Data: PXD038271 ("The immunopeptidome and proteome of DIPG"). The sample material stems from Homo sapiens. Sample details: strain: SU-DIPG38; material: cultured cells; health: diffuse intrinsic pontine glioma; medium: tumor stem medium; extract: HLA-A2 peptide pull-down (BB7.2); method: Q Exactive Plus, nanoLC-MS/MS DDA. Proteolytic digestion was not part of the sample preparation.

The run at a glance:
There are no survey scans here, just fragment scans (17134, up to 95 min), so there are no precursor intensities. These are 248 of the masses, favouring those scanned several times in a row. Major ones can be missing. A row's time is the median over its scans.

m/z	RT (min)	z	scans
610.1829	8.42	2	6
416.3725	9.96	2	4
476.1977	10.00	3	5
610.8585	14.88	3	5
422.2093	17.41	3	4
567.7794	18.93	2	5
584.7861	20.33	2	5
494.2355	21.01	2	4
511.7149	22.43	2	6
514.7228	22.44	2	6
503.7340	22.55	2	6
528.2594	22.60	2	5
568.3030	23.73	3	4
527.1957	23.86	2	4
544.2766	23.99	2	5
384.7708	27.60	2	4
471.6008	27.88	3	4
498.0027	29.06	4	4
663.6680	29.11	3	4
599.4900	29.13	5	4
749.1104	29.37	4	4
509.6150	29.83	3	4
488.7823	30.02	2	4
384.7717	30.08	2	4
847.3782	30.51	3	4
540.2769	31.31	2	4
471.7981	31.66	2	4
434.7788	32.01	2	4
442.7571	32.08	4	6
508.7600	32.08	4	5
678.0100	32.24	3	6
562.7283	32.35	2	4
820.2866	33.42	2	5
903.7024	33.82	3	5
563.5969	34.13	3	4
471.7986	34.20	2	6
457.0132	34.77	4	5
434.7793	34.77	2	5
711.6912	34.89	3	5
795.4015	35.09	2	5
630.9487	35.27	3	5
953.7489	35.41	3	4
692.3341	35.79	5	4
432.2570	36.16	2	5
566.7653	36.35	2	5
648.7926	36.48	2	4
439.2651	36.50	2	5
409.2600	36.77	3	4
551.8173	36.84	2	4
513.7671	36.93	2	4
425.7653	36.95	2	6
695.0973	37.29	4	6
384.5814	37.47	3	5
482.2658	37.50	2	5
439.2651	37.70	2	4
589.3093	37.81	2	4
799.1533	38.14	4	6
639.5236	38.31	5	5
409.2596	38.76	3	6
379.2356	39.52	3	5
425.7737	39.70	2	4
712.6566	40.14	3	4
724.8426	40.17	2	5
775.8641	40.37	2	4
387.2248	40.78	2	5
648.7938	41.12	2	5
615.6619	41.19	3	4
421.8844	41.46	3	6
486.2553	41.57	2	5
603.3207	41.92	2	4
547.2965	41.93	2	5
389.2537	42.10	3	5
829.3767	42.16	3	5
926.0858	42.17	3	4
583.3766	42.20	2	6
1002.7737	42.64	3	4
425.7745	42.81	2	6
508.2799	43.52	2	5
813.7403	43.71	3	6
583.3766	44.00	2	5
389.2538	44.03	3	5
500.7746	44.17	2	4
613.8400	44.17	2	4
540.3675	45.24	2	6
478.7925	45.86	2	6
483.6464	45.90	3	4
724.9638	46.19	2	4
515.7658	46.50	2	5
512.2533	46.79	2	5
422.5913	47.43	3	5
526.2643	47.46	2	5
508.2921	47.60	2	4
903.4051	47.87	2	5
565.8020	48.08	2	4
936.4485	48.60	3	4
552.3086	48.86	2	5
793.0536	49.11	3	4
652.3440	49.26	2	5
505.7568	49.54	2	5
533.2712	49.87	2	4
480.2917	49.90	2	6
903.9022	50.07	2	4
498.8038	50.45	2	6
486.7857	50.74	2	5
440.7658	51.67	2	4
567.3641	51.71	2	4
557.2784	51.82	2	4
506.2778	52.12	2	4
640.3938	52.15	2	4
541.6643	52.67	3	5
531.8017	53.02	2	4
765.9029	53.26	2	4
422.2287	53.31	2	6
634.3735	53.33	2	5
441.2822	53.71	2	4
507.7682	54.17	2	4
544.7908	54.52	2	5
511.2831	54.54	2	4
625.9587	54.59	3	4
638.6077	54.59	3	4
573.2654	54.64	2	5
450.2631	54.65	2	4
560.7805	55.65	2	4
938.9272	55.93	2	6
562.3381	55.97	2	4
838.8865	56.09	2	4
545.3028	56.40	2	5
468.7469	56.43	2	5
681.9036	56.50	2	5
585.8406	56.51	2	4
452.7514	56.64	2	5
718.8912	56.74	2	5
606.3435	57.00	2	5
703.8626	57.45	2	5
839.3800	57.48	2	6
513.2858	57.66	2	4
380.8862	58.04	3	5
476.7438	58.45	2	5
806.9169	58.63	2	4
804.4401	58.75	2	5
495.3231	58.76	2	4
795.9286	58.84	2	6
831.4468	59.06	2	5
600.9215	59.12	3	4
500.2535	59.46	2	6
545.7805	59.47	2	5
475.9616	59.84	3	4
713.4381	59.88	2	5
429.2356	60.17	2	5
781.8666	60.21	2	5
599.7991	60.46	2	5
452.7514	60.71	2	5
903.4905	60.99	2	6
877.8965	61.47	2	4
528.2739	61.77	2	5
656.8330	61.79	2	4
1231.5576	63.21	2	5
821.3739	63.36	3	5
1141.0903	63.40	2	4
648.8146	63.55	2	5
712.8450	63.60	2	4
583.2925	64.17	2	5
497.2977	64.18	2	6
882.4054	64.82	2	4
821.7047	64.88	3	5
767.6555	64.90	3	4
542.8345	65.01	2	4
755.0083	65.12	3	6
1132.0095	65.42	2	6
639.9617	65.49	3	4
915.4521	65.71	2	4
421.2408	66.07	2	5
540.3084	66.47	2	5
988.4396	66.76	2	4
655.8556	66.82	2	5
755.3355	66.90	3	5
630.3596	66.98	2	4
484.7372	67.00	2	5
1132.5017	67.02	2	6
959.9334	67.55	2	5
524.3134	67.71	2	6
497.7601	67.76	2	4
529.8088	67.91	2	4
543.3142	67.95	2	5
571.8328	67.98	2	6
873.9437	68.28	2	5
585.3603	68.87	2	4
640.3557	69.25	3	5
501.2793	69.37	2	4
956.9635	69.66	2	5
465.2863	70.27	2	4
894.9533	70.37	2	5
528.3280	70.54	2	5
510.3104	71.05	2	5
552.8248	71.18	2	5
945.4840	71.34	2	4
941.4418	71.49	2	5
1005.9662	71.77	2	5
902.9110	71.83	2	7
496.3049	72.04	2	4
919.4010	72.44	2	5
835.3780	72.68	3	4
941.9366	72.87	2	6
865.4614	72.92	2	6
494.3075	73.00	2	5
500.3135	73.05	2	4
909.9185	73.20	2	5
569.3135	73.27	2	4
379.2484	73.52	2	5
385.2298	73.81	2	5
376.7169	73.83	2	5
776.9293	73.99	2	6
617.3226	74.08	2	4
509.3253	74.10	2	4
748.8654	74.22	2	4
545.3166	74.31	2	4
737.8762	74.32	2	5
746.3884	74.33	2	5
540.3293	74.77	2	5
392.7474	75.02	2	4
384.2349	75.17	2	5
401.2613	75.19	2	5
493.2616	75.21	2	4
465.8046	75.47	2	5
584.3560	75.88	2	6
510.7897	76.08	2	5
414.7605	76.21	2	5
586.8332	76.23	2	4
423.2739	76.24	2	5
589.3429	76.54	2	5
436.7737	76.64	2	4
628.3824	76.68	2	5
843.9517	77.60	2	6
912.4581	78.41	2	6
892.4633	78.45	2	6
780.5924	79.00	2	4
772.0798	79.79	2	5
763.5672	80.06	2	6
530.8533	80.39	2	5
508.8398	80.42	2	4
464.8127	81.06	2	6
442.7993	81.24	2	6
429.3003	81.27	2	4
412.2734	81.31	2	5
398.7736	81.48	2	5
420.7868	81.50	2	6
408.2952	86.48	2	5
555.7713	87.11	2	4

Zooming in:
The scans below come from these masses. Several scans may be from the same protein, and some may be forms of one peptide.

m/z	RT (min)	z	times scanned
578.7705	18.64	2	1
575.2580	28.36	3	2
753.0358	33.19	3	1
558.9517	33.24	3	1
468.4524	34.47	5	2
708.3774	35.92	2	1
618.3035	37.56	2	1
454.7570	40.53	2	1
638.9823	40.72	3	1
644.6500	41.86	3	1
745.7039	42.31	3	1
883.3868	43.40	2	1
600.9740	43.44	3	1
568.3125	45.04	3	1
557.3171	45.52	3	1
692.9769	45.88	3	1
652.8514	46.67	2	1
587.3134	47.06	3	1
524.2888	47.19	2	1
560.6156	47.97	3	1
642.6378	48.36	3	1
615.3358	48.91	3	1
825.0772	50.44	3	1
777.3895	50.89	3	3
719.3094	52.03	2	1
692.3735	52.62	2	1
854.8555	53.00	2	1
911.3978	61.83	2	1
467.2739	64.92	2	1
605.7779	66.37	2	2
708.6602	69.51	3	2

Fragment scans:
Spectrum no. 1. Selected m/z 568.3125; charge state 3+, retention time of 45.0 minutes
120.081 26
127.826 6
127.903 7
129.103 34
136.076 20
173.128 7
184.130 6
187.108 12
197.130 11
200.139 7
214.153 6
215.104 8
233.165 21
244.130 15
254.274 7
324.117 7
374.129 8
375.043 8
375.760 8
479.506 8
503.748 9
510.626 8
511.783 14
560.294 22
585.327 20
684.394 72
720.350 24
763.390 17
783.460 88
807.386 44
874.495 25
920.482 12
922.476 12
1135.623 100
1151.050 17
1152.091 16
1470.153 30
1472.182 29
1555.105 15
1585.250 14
Identified fragments: 720.350 [y7] | 807.386 [y8] | 920.482 [y9] | 585.327 [b5] | 684.394 [b6] | 783.460 [b7] | 374.129 [int SGDN]
Peptide matches:
  KVDEIVVLSGDNSKVT, 0.90
Protein: Flotillin-2 (FLOT2, Q14254)

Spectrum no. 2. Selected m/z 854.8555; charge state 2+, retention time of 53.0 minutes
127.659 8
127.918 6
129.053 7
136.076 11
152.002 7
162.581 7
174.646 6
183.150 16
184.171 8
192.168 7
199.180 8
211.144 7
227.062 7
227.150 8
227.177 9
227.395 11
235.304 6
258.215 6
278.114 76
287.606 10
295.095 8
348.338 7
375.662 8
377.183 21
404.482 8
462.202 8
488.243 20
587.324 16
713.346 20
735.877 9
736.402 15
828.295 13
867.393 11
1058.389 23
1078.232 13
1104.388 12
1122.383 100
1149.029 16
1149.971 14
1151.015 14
Identified fragments: 295.095 [y2] | 1122.383 [y10] | 278.114 [b2] | 377.183 [b3] | 587.324 [b5] | 1058.389 [y10-CH4SO] | 1104.388 [y10-H2O] | 183.150 [int PI-CO] | 211.144 [int PI] | 136.076 [imm(Y)]
Peptide matches:
  YNVPIPEGDEEGNM[Oxidation]E, 0.90
Protein: Protein kinase C alpha type (PRKCA, P17252)

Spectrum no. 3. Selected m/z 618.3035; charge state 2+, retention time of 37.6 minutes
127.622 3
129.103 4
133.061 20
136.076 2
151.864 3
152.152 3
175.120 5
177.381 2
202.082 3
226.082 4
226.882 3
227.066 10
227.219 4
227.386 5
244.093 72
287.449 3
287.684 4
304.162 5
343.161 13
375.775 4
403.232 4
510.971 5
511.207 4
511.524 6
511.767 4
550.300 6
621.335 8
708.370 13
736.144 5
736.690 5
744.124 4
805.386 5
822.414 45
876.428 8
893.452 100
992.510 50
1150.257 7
Identified fragments: 175.120 [y1] | 304.162 [y2] | 403.232 [y3] | 550.300 [y4] | 621.335 [y5] | 708.370 [y6] | 822.414 [y7] | 893.452 [y8] | 992.510 [y9] | 244.093 [b2] | 343.161 [b3] | 805.386 [y7-NH3] | 876.428 [y8-NH3] | 226.082 [b2-H2O] | 227.066 [b2-NH3] | 511.207 [b5-NH3] | 202.082 [int NS]
Peptide matches:
  DQVANSAFVER, 0.99
Protein: Heat shock protein HSP 90-alpha (HSP90AA1, P07900)

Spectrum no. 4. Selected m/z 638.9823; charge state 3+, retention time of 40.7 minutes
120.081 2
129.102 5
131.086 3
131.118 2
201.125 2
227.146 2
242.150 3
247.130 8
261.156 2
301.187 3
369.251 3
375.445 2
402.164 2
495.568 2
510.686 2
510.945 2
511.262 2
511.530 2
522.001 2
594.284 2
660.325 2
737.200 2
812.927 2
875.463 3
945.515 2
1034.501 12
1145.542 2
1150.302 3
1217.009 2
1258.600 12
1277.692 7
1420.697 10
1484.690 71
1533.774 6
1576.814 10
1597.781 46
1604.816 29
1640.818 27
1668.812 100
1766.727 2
Identified fragments: 247.130 [y2] | 242.150 [b2] | 594.284 [b11^2+] | 1258.600 [b12] | 1484.690 [b14] | 1597.781 [b15] | 1668.812 [b16] | 1420.697 [b14-CH4SO] | 1533.774 [b15-CH4SO] | 1604.816 [b16-CH4SO] | 1640.818 [a16]
Peptide matches:
  IQDRAGRM[Oxidation]GGEAPELALD, 0.90
Protein: Apoptosis regulator BAX (BAX, Q07812)

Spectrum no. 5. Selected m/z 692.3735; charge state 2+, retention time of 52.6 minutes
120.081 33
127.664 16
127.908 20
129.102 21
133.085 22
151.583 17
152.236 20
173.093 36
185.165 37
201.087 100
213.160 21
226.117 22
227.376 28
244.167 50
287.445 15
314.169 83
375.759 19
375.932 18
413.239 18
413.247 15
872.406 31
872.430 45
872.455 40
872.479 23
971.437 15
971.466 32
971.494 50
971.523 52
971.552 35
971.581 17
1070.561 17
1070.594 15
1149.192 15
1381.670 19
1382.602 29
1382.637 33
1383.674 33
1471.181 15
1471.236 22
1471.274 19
Identified fragments: 244.167 [y2] | 872.430 [y8] | 971.494 [y9] | 1070.561 [y10] | 201.087 [b2] | 314.169 [b3] | 413.239 [b4] | 129.102 [y1-H2O] | 173.093 [a2]
Peptide matches:
  AELVVIEDAAEPK, 0.90
Protein: Paralemmin-1 (PALM, O75781)

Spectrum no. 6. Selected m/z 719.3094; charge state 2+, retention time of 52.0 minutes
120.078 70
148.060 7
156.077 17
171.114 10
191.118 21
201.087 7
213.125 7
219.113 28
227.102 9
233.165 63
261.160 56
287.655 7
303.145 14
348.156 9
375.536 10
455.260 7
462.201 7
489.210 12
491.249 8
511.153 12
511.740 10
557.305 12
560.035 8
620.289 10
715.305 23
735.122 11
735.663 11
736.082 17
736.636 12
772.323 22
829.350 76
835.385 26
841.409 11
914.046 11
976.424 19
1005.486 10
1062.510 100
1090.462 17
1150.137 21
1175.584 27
Identified fragments: 156.077 [y1] | 303.145 [y2] | 489.210 [y4] | 715.305 [y6] | 772.323 [y7] | 829.350 [y8] | 976.424 [y9] | 1090.462 [y10] | 219.113 [b2] | 348.156 [b3] | 462.201 [b4] | 191.118 [a2] | 201.087 [int AE] | 227.102 [int PE] | 120.078 [imm(F)]
Peptide matches:
  FAENFGGPEGEFH, 0.99
Protein: Atypical kinase COQ8A, mitochondrial (COQ8A, Q8NI60)

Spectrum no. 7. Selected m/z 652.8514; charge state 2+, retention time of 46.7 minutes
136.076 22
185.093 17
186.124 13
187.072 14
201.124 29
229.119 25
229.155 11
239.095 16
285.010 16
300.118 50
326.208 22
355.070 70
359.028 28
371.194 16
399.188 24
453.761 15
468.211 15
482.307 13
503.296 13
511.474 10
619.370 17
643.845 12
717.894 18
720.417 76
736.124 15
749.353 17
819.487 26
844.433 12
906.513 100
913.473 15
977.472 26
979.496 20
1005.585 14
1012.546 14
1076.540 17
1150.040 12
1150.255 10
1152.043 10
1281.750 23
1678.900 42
Identified fragments: 229.155 [y2] | 326.208 [y3] | 482.307 [y4] | 619.370 [y5] | 720.417 [y6] | 819.487 [y7] | 906.513 [y8] | 453.761 [y8^2+] | 1005.585 [y9] | 503.296 [y9^2+] | 185.093 [b2] | 300.118 [b3] | 399.188 [b4] | 979.496 [b9] | 1076.540 [b10] | 468.211 [b5-H2O] | 371.194 [a4] | 643.845 [parent-H2O^2+] | 187.072 [int AD] | 201.124 [int VT]
Peptide matches:
  [Acetyl]-AADVSVTHRPPL, 0.99
Protein: Ribonucleoprotein PTB-binding 1 (RAVER1, Q8IY67)

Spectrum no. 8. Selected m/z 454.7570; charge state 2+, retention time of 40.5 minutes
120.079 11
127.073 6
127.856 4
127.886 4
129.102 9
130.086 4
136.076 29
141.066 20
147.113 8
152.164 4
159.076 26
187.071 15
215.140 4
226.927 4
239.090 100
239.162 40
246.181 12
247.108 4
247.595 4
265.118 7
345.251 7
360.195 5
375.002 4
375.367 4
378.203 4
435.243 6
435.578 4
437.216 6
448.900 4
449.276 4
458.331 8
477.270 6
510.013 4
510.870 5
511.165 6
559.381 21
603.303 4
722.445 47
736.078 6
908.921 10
Identified fragments: 147.113 [y1] | 246.181 [y2] | 345.251 [y3] | 458.331 [y4] | 559.381 [y5] | 722.445 [y6] | 187.071 [b2] | 129.102 [y1-H2O] | 130.086 [y1-NH3] | 159.076 [a2] | 360.195 [int YTL-H2O] | 378.203 [int YTL] | 477.270 [int YTLV] | 136.076 [imm(Y)]
Peptide matches:
  GEYTLVVK, 0.99
Protein: Filamin-A (FLNA, P21333)

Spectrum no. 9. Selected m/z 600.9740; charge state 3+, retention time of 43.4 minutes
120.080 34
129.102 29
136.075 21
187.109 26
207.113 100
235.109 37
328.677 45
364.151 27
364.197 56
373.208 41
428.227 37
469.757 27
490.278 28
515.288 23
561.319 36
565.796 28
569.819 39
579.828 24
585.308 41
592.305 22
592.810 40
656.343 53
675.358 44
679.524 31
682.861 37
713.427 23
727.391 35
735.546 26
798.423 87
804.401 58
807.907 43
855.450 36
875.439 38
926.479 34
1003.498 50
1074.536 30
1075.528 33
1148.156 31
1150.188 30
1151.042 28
Identified fragments: 187.109 [y2] | 490.278 [y4] | 561.319 [y5] | 675.358 [y6] | 804.401 [y7] | 875.439 [y8] | 1003.498 [y10] | 1074.536 [y11] | 585.308 [b6] | 656.343 [b7] | 328.677 [b7^2+] | 727.391 [b8] | 364.197 [b8^2+] | 798.423 [b9] | 855.450 [b10] | 428.227 [b10^2+] | 926.479 [b11] | 807.907 [b17^2+] | 120.080 [imm(F)]
Peptide matches:
  RTAAANAAAGAAENAFRAP, 0.99
Protein: Secretory carrier-associated membrane protein 3 (SCAMP3, O14828)

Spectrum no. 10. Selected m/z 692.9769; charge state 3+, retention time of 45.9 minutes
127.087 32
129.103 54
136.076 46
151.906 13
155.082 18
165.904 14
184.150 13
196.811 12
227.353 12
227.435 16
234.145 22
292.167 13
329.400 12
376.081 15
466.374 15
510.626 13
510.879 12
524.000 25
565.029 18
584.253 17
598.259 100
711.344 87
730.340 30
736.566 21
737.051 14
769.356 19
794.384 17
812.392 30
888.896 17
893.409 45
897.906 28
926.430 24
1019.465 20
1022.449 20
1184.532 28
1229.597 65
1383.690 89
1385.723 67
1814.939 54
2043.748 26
Identified fragments: 234.145 [y2] | 730.340 [y6] | 893.409 [y7] | 1022.449 [y8] | 598.259 [b5] | 711.344 [b6] | 812.392 [b7] | 926.430 [b8] | 1184.532 [b10] | 794.384 [b7-H2O] | 584.253 [b10-NH3^2+] | 136.076 [imm(Y)]
Peptide matches:
  RNPDDITNEEYGEFYKS, 0.99
Protein: Heat shock protein HSP 90-alpha (HSP90AA1, P07900)

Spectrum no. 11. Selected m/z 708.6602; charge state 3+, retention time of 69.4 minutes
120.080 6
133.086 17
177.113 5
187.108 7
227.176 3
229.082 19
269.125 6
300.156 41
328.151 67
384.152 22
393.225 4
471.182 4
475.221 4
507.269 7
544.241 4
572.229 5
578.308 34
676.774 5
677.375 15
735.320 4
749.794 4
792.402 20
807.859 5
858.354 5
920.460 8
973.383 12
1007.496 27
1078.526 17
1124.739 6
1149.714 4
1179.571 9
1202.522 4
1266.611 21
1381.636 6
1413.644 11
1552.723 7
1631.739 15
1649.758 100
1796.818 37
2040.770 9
Identified fragments: 393.225 [y3] | 507.269 [y4] | 578.308 [y5] | 677.375 [y6] | 792.402 [y7] | 920.460 [y8] | 1007.496 [y9] | 1078.526 [y10] | 1179.571 [y11] | 1266.611 [y12] | 1381.636 [y13] | 1649.758 [y16] | 1796.818 [y17] | 229.082 [b2] | 328.151 [b3] | 475.221 [b4] | 1631.739 [y16-H2O] | 300.156 [a3] | 269.125 [int PGN] | 384.152 [int PGND] | 471.182 [int PGNDS] | 572.229 [int PGNDST] | 120.080 [imm(F)]
Peptide matches:
  [Acetyl]-ADVFPGNDSTASQDVANRFA, 0.99
Protein: Protein kinase C alpha type (PRKCA, P17252)

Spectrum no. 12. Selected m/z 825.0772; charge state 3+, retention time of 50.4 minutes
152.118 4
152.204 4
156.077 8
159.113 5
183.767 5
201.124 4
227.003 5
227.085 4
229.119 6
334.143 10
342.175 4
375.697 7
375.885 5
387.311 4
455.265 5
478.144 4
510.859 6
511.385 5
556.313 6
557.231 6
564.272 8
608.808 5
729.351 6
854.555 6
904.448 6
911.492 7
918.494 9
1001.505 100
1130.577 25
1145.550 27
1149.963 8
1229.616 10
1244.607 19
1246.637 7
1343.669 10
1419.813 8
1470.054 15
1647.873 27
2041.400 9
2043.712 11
Identified fragments: 156.077 [y1] | 342.175 [y3] | 455.265 [y4] | 556.313 [y5] | 904.448 [y8] | 1001.505 [y9] | 1229.616 [y11] | 334.143 [b3] | 1145.550 [b11] | 1244.607 [b12] | 1343.669 [b13] | 564.272 [b11-H2O^2+] | 159.113 [a2] | 201.124 [int TV] | 229.119 [int VE]
Peptide matches:
  SVM[Oxidation]PSPKVSDTVVEPYNATLSVH, 0.90
Protein: Tubulin beta-2B chain (TUBB2B, Q9BVA1) (or a close relative)

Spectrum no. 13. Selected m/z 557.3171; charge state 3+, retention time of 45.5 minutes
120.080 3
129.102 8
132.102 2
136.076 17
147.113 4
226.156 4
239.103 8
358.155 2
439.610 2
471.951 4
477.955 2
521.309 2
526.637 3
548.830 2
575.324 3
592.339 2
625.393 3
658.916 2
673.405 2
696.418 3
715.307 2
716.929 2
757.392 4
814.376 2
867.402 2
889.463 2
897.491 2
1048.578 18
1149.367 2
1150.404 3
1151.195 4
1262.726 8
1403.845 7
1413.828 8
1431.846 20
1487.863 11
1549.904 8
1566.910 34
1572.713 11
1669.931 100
Identified fragments: 239.103 [y2] | 575.324 [y10^2+] | 1262.726 [y11] | 1487.863 [y13] | 521.309 [b5] | 1431.846 [b13] | 1413.828 [b13-H2O] | 1403.845 [a13] | 136.076 [imm(Y)]
Peptide matches:
  [Gln->pyro-Glu]-QAPKIAQIKRNLSYG, 0.90
Protein: Disks large-associated protein 4 (DLGAP4, Q9Y2H0)

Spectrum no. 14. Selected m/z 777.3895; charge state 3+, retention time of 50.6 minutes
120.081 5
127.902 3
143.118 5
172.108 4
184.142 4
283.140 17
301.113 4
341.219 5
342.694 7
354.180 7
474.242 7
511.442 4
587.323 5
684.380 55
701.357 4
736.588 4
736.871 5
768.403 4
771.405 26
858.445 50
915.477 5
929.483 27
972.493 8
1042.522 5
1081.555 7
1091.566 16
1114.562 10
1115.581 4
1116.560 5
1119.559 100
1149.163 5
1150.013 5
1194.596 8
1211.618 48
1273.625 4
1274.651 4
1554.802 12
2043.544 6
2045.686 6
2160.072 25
Identified fragments: 474.242 [y5] | 587.323 [y6] | 684.380 [y7] | 342.694 [y7^2+] | 771.405 [y8] | 858.445 [y9] | 929.483 [y10] | 1114.562 [y12] | 1211.618 [y13] | 2160.072 [y22] | 915.477 [b9] | 972.493 [b10] | 1119.559 [b11] | 1273.625 [b13] | 701.357 [b14^2+] | 736.871 [b15^2+] | 1194.596 [y13-NH3] | 143.118 [a2] | 1091.566 [a11] | 283.140 [int PGQ] | 354.180 [int PGQA] | 120.081 [imm(F)]
Peptide matches:
  VASGPFREAGFPGQASSPLGRANG, 0.99
Protein: Atypical kinase COQ8A, mitochondrial (COQ8A, Q8NI60)

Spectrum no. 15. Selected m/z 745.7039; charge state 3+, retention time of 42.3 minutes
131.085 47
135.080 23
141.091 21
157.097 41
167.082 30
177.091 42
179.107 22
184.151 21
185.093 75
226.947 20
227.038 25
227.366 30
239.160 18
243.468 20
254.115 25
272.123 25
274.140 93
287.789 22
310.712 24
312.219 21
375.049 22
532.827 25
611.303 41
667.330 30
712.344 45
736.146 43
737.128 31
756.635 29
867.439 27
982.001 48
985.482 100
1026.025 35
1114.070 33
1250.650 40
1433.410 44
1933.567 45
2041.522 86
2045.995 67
Identified fragments: 177.091 [y2] | 274.140 [y3] | 611.303 [y6] | 985.482 [y9] | 1026.025 [y20^2+] | 185.093 [b2] | 272.123 [b3] | 1250.650 [b13] | 167.082 [b2-H2O] | 254.115 [b3-H2O] | 157.097 [a2] | 712.344 [int PNYHSL]
Peptide matches:
  PSSPPTKALNGAEPNYHSLPSA, 0.60
Protein: Ragulator complex protein LAMTOR1 (LAMTOR1, Q6IAA8), if the peptide is right

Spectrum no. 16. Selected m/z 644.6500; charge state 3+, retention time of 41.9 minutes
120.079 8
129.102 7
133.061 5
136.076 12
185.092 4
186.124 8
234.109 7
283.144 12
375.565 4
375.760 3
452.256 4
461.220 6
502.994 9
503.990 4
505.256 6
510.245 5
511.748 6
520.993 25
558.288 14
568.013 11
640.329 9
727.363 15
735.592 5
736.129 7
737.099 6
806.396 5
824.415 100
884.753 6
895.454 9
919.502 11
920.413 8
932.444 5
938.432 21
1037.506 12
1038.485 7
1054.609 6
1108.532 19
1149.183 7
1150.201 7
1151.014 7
Identified fragments: 452.256 [y4] | 640.329 [y6] | 727.363 [y7] | 824.415 [y8] | 895.454 [y9] | 938.432 [b8] | 1037.506 [b9] | 1108.532 [b10] | 806.396 [y8-H2O] | 920.413 [b8-H2O] | 510.245 [b9-H2O^2+] | 283.144 [a2] | 185.092 [int PS] | 186.124 [int GK] | 558.288 [int PSSTGK] | 120.079 [imm(F)] | 136.076 [imm(Y)]
Peptide matches:
  YFGKEEPSVAPSSTGKTF, 0.90
Protein: NADH dehydrogenase [ubiquinone] 1 alpha subcomplex assembly factor 2 (NDUFAF2, Q8N183)

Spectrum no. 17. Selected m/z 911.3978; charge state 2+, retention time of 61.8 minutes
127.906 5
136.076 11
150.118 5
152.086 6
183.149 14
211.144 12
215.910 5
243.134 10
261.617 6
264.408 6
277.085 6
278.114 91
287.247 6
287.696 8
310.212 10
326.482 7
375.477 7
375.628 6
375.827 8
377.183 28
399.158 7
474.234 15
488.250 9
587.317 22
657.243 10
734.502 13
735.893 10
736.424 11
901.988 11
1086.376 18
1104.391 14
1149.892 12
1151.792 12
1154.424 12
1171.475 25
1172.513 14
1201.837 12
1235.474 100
Compared with scan 2, this peptide measures about 113.08 Da heavier. Recurring here: scan 2's b2, b3 and b5. Moved by the same mass: that scan's y10 to 1235.474 (y11 here).
Identified fragments: 1235.474 [y11] | 278.114 [b2] | 377.183 [b3] | 474.234 [b4] | 587.317 [b5] | 243.134 [y2-H2O] | 1171.475 [y11-CH4SO] | 183.149 [int PI-CO] | 211.144 [int PI] | 277.085 [int M[Oxidation]E] | 310.212 [int VPI] | 136.076 [imm(Y)]
Peptide matches:
  YNVPIPEGDEEGNM[Oxidation]EL, 0.90
Protein: Protein kinase C alpha type (PRKCA, P17252)

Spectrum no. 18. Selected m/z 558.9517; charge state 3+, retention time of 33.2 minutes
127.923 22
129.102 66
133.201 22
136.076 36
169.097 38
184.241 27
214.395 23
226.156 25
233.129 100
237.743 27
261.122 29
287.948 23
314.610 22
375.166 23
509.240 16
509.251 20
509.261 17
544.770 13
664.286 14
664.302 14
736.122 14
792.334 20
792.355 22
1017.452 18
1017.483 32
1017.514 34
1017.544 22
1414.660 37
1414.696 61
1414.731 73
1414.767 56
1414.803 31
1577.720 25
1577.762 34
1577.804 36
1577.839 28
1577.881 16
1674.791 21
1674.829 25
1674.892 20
Identified fragments: 664.286 [y6] | 792.355 [y8] | 1017.483 [y10] | 509.251 [y10^2+] | 544.770 [y11^2+] | 1414.731 [y14] | 1577.804 [y15] | 261.122 [b2] | 375.166 [b3] | 233.129 [a2] | 136.076 [imm(Y)]
Peptide matches:
  PYNVLAPKGASGTRED, 0.90
Protein: Cytochrome c oxidase subunit 5B, mitochondrial (COX5B, P10606)

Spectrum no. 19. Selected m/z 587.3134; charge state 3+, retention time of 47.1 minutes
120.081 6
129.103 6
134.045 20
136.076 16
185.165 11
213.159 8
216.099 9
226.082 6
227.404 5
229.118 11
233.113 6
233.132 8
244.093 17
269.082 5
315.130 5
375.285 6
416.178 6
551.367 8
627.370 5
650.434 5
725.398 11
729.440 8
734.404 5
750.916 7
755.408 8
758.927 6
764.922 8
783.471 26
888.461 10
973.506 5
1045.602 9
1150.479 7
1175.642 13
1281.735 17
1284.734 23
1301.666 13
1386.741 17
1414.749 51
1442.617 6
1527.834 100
Identified fragments: 134.045 [y1] | 233.113 [y2] | 783.471 [y7] | 1045.602 [y9] | 758.927 [y14^2+] | 244.093 [b2] | 315.130 [b3] | 416.178 [b4] | 1301.666 [b12] | 1414.749 [b13] | 1527.834 [b14] | 226.082 [b2-H2O] | 755.408 [b14-H2O^2+] | 216.099 [a2] | 1386.741 [a13] | 185.165 [int LV-CO] | 213.159 [int LV] | 551.367 [int PRAIL] | 650.434 [int PRAILV] | 136.076 [imm(Y)]
Peptide matches:
  NEATGNKYVPRAILVD, 0.99
Protein: Tubulin beta-2B chain (TUBB2B, Q9BVA1)

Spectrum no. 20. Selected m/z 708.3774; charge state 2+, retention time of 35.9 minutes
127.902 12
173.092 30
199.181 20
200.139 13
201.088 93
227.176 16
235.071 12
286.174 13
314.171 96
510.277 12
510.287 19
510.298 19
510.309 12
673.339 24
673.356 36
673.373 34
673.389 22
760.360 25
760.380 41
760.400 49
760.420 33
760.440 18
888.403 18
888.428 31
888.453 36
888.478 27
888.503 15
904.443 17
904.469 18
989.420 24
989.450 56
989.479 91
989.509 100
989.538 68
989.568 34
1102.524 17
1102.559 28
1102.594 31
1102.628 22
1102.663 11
Identified fragments: 673.356 [y7] | 760.400 [y8] | 888.453 [y9] | 989.509 [y10] | 1102.594 [y11] | 201.088 [b2] | 314.171 [b3] | 510.287 [b5-H2O] | 173.092 [a2] | 286.174 [a3]
Peptide matches:
  AEIITQSPGRSSVA, 0.90
Protein: Microtubule-associated protein 2 (MAP2, P11137)

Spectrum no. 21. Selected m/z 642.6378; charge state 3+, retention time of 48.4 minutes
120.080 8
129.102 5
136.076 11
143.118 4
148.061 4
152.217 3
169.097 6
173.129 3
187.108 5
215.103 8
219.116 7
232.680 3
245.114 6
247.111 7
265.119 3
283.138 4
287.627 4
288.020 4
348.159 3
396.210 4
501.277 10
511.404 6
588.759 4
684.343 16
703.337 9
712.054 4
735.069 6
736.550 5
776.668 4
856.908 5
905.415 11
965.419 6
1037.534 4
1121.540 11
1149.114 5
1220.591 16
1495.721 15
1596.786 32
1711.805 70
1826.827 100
Identified fragments: 501.277 [y5] | 703.337 [y7] | 965.419 [y9] | 1121.540 [y10] | 1220.591 [y11] | 684.343 [y12^2+] | 1495.721 [y13] | 1596.786 [y14] | 1711.805 [y15] | 1826.827 [y16] | 215.103 [b2] | 905.415 [y16-NH3^2+] | 187.108 [a2] | 120.080 [imm(F)]
Peptide matches:
  VDDTQFVRFDSDAASPR, 0.99
Protein: HLA class I histocompatibility antigen, C alpha chain (HLA-C, P10321) (or a close relative)

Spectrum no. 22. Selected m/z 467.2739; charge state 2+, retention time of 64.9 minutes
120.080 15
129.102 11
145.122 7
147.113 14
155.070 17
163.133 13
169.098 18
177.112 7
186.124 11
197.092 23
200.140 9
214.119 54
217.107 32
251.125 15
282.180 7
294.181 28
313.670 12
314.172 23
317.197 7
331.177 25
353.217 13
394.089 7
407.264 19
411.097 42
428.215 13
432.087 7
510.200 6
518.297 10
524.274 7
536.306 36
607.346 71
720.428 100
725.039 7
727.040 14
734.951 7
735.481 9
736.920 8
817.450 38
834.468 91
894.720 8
Identified fragments: 147.113 [y1] | 294.181 [y2] | 407.264 [y3] | 536.306 [y4] | 607.346 [y5] | 720.428 [y6] | 834.468 [y7] | 214.119 [b2] | 129.102 [y1-H2O] | 518.297 [y4-H2O] | 817.450 [y7-NH3] | 197.092 [b2-NH3] | 186.124 [a2] | 314.172 [int LAE] | 428.215 [int NLAE] | 120.080 [imm(F)]
Peptide matches:
  VNLAELFK, 0.99
Protein: Peroxiredoxin-5, mitochondrial (PRDX5, P30044)

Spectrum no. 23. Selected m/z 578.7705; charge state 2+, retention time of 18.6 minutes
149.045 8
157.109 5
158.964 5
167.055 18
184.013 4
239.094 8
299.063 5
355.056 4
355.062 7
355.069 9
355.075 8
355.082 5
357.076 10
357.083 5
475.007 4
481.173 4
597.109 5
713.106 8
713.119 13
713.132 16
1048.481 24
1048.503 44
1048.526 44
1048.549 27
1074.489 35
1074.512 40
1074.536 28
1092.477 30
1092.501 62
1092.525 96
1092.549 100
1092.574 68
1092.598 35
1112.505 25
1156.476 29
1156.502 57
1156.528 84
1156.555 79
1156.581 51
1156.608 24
Identified fragments: none
Peptide matches: not identified

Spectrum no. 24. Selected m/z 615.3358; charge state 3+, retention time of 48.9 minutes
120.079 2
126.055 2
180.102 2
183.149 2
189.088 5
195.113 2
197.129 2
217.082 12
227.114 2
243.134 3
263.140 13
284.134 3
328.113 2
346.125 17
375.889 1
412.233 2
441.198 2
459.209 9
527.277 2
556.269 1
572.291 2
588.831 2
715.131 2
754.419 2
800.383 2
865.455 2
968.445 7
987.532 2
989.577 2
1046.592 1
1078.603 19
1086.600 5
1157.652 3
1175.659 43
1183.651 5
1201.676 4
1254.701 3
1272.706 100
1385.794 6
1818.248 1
Identified fragments: 227.114 [y2] | 284.134 [y3] | 412.233 [y4] | 754.419 [y7] | 1078.603 [y10] | 1175.659 [y11] | 1272.706 [y12] | 1385.794 [y13] | 217.082 [b2] | 346.125 [b3] | 459.209 [b4] | 572.291 [b5] | 865.455 [y8-NH3] | 1157.652 [y11-H2O] | 1254.701 [y12-H2O] | 328.113 [b3-H2O] | 441.198 [b4-H2O] | 189.088 [a2] | 195.113 [int PP] | 197.129 [int PV] | 243.134 [int EL]
Peptide matches:
  SEELLPPPVQTQIKGHA, 0.99
Protein: NADH dehydrogenase [ubiquinone] 1 alpha subcomplex assembly factor 2 (NDUFAF2, Q8N183)

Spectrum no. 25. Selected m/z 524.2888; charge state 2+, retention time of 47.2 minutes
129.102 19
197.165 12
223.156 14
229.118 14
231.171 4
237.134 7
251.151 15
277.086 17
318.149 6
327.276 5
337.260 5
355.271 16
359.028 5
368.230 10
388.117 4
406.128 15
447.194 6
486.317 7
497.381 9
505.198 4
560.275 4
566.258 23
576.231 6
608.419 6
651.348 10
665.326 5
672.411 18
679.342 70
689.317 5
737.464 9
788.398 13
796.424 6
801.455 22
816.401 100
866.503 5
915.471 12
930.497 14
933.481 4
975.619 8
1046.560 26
Identified fragments: 355.271 [b3] | 672.411 [b6] | 801.455 [b7] | 930.497 [b8] | 229.118 [y2-H2O] | 505.198 [y4-H2O] | 788.398 [y7-H2O] | 337.260 [b3-H2O] | 866.503 [b8-CH4SO] | 327.276 [a3]
Peptide matches:
  KIIGIM[Oxidation]EEV, 0.75
  KILSVMELD, 0.05
Protein: DNA mismatch repair protein Msh6 (MSH6, P52701), if the peptide is right

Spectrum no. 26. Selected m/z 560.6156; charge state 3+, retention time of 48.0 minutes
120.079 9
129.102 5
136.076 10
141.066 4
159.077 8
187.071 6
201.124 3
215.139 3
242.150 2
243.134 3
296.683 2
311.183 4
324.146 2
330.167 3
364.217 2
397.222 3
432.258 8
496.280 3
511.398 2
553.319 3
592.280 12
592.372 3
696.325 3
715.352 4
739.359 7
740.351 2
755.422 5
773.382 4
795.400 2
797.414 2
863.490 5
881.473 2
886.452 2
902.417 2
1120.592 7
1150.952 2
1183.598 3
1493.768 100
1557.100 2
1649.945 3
Identified fragments: 432.258 [y4] | 592.280 [y6] | 739.359 [y7] | 902.417 [y8] | 1183.598 [y11] | 1493.768 [y14] | 187.071 [b2] | 159.077 [a2] | 201.124 [int SI] | 311.183 [int PGR] | 120.079 [imm(F)] | 136.076 [imm(Y)]
Peptide matches:
  GEPGRPALYFCGSIRG, 0.90
Protein: 5-hydroxymethyl-dUMP N-hydrolase (DNPH1, O43598)

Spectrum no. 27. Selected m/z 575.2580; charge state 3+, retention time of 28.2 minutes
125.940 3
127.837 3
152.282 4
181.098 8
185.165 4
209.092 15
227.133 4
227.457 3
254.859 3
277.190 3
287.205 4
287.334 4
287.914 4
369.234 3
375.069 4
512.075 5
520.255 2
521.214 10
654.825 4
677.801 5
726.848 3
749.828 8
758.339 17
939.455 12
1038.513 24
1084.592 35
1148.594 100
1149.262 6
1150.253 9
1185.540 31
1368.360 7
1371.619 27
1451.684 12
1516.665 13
Identified fragments: 1038.513 [y9] | 1185.540 [y10] | 1371.619 [y11] | 758.339 [y13^2+] | 209.092 [b2] | 677.801 [y11-NH3^2+] | 749.828 [y13-NH3^2+] | 521.214 [b5-H2O] | 181.098 [a2]
Peptide matches:
  [Gln->pyro-Glu]-QPGSWM[Oxidation]PRDGKSHNQ, 0.90
Protein: NADH dehydrogenase [ubiquinone] 1 alpha subcomplex assembly factor 2 (NDUFAF2, Q8N183)

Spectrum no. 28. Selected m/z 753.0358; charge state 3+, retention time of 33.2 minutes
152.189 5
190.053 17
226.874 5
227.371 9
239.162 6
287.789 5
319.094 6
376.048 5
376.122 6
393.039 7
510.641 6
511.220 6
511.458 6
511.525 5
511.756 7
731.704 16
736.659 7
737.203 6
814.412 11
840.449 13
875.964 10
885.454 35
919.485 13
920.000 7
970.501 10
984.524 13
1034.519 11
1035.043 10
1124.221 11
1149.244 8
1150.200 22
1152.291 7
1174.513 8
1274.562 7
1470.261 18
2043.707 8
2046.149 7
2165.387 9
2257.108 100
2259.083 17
Identified fragments: 814.412 [y8] | 885.454 [y9] | 984.524 [y10] | 840.449 [y17^2+] | 875.964 [y18^2+] | 919.485 [y19^2+] | 1034.519 [y21^2+] | 190.053 [b1] | 319.094 [b2] | 1174.513 [b11] | 731.704 [parent-CH4SO^3+] | 2257.108 [parent]
Peptide matches:
  [Acetyl]-M[Oxidation]ETSAPRAGSQVVATTARHSAA, 0.90
Protein: FUN14 domain-containing protein 2 (FUNDC2, Q9BWH2)

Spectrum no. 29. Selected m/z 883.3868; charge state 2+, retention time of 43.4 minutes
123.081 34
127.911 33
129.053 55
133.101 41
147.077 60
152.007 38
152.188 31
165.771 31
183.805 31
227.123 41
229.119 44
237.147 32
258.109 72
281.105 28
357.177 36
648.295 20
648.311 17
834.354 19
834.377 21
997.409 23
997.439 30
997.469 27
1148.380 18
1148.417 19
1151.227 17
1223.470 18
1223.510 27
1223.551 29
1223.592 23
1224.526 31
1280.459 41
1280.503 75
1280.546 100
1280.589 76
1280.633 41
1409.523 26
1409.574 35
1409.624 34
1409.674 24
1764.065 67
Identified fragments: 147.077 [y1] | 648.295 [y5] | 834.377 [y6] | 997.439 [y7] | 1223.551 [y9] | 1280.546 [y10] | 1409.574 [y11] | 229.119 [b2] | 357.177 [b3]
Peptide matches:
  VEQEGPEYWDRETQ, 0.99
Protein: HLA class I histocompatibility antigen, C alpha chain (HLA-C, P10321)

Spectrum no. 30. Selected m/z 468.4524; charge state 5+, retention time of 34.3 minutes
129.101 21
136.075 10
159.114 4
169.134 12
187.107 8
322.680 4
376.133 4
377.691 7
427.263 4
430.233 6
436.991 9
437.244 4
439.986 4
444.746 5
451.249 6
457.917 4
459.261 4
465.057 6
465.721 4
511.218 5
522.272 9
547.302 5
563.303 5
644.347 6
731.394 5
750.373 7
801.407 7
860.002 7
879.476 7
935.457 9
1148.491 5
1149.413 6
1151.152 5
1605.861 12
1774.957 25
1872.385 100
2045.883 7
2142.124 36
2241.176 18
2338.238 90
Identified fragments: 430.233 [y4] | 801.407 [y8] | 465.721 [y9^2+] | 522.272 [y10^2+] | 457.917 [y13^3+] | 2142.124 [y19] | 2241.176 [y20] | 644.347 [b5] | 322.680 [b5^2+] | 169.134 [a2] | 465.057 [parent-NH3^5+] | 2338.238 [parent] | 136.075 [imm(Y)]
Peptide matches:
  PVYRQPPESLKLEAGDKKPDA, 0.90
Protein: NADH dehydrogenase [ubiquinone] iron-sulfur protein 3, mitochondrial (NDUFS3, O75489)

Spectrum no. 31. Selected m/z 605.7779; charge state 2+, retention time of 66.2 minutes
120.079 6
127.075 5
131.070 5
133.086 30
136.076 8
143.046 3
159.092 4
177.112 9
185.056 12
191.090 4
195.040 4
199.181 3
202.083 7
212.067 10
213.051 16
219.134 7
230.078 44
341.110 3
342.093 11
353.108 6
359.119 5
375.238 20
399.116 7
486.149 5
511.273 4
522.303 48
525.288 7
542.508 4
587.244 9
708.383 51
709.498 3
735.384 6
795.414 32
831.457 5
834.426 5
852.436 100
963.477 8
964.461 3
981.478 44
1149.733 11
Identified fragments: 219.134 [y2] | 375.238 [y3] | 522.303 [y4] | 708.383 [y5] | 795.414 [y6] | 852.436 [y7] | 981.478 [y8] | 230.078 [b2] | 359.119 [b3] | 834.426 [y7-H2O] | 963.477 [y8-H2O] | 964.461 [y8-NH3] | 212.067 [b2-H2O] | 213.051 [b2-NH3] | 341.110 [b3-H2O] | 342.093 [b3-NH3] | 399.116 [b4-NH3] | 486.149 [b5-NH3] | 202.083 [a2] | 120.079 [imm(F)] | 159.092 [imm(W)]
Peptide matches:
  DNEGSWFRSL, 0.99
Protein: Protein NipSnap homolog 1 (NIPSNAP1, Q9BPW8)

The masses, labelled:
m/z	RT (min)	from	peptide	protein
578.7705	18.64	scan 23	unassigned	-
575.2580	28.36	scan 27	[Gln->pyro-Glu]-QPGSWM[Oxidation]PRDGKSHNQ	NDUFAF2
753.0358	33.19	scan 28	[Acetyl]-M[Oxidation]ETSAPRAGSQVVATTARHSAA	FUNDC2
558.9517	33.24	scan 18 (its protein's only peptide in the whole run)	PYNVLAPKGASGTRED	COX5B (rests on one peptide)
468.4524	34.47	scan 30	PVYRQPPESLKLEAGDKKPDA	NDUFS3
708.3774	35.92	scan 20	AEIITQSPGRSSVA	MAP2
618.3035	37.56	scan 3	DQVANSAFVER	HSP90AA1
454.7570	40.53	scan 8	GEYTLVVK	FLNA
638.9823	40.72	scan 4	IQDRAGRM[Oxidation]GGEAPELALD	BAX
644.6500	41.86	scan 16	YFGKEEPSVAPSSTGKTF	NDUFAF2
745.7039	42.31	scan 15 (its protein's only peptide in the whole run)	PSSPPTKALNGAEPNYHSLPSA (uncertain)	LAMTOR1, if the peptide is right (rests on one peptide)
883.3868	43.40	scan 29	VEQEGPEYWDRETQ	HLA-C
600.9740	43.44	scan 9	RTAAANAAAGAAENAFRAP	SCAMP3
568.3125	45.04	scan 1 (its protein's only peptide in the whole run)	KVDEIVVLSGDNSKVT	FLOT2 (rests on one peptide)
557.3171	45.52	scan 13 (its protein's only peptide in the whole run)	[Gln->pyro-Glu]-QAPKIAQIKRNLSYG	DLGAP4 (rests on one peptide)
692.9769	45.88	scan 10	RNPDDITNEEYGEFYKS	HSP90AA1
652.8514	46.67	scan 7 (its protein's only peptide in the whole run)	[Acetyl]-AADVSVTHRPPL	RAVER1 (rests on one peptide)
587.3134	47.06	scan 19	NEATGNKYVPRAILVD	TUBB2B
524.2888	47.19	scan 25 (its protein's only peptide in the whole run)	KIIGIM[Oxidation]EEV (uncertain)	MSH6, if the peptide is right (rests on one peptide)
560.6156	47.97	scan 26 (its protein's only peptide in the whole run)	GEPGRPALYFCGSIRG	DNPH1 (rests on one peptide)
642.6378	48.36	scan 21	VDDTQFVRFDSDAASPR	HLA-C (or a close relative)
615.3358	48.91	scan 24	SEELLPPPVQTQIKGHA	NDUFAF2
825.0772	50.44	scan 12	SVM[Oxidation]PSPKVSDTVVEPYNATLSVH	TUBB2B (or a close relative)
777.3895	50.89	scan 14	VASGPFREAGFPGQASSPLGRANG	COQ8A
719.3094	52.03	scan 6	FAENFGGPEGEFH	COQ8A
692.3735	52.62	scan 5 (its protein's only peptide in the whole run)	AELVVIEDAAEPK	PALM (rests on one peptide)
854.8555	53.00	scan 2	YNVPIPEGDEEGNM[Oxidation]E	PRKCA
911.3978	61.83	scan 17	YNVPIPEGDEEGNM[Oxidation]EL	PRKCA
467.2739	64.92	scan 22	VNLAELFK	PRDX5
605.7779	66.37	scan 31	DNEGSWFRSL	NIPSNAP1
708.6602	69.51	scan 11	[Acetyl]-ADVFPGNDSTASQDVANRFA	PRKCA

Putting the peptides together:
- Scans 2, 11 and 17: 3 peptides of Protein kinase C alpha type (PRKCA, P17252). These scans cover residues 2-21 and 286-301 of its 672 residues.
- Scans 3 and 10: 2 peptides of Heat shock protein HSP 90-alpha (HSP90AA1, P07900). These scans cover residues 299-315 and 500-510 of its 732 residues.
- Scans 6 and 14: 2 peptides of Atypical kinase COQ8A, mitochondrial (COQ8A, Q8NI60). These scans cover residues 68-80 and 120-143 of its 647 residues.
- Scans 12 and 19: 2 peptides of Tubulin beta-2B chain (TUBB2B, Q9BVA1). These scans cover residues 52-67 and 168-190 of its 445 residues. 1 of the peptides could also come from a close relative.
- Scans 16, 24 and 27: 3 peptides of NADH dehydrogenase [ubiquinone] 1 alpha subcomplex assembly factor 2 (NDUFAF2, Q8N183). These scans cover residues 117-133 and 137-169 of its 169 residues.
- Scans 21 and 29: 2 peptides of HLA class I histocompatibility antigen, C alpha chain (HLA-C, P10321). These scans cover residues 52-68 and 76-89 of its 366 residues. 1 of the peptides could also come from a close relative.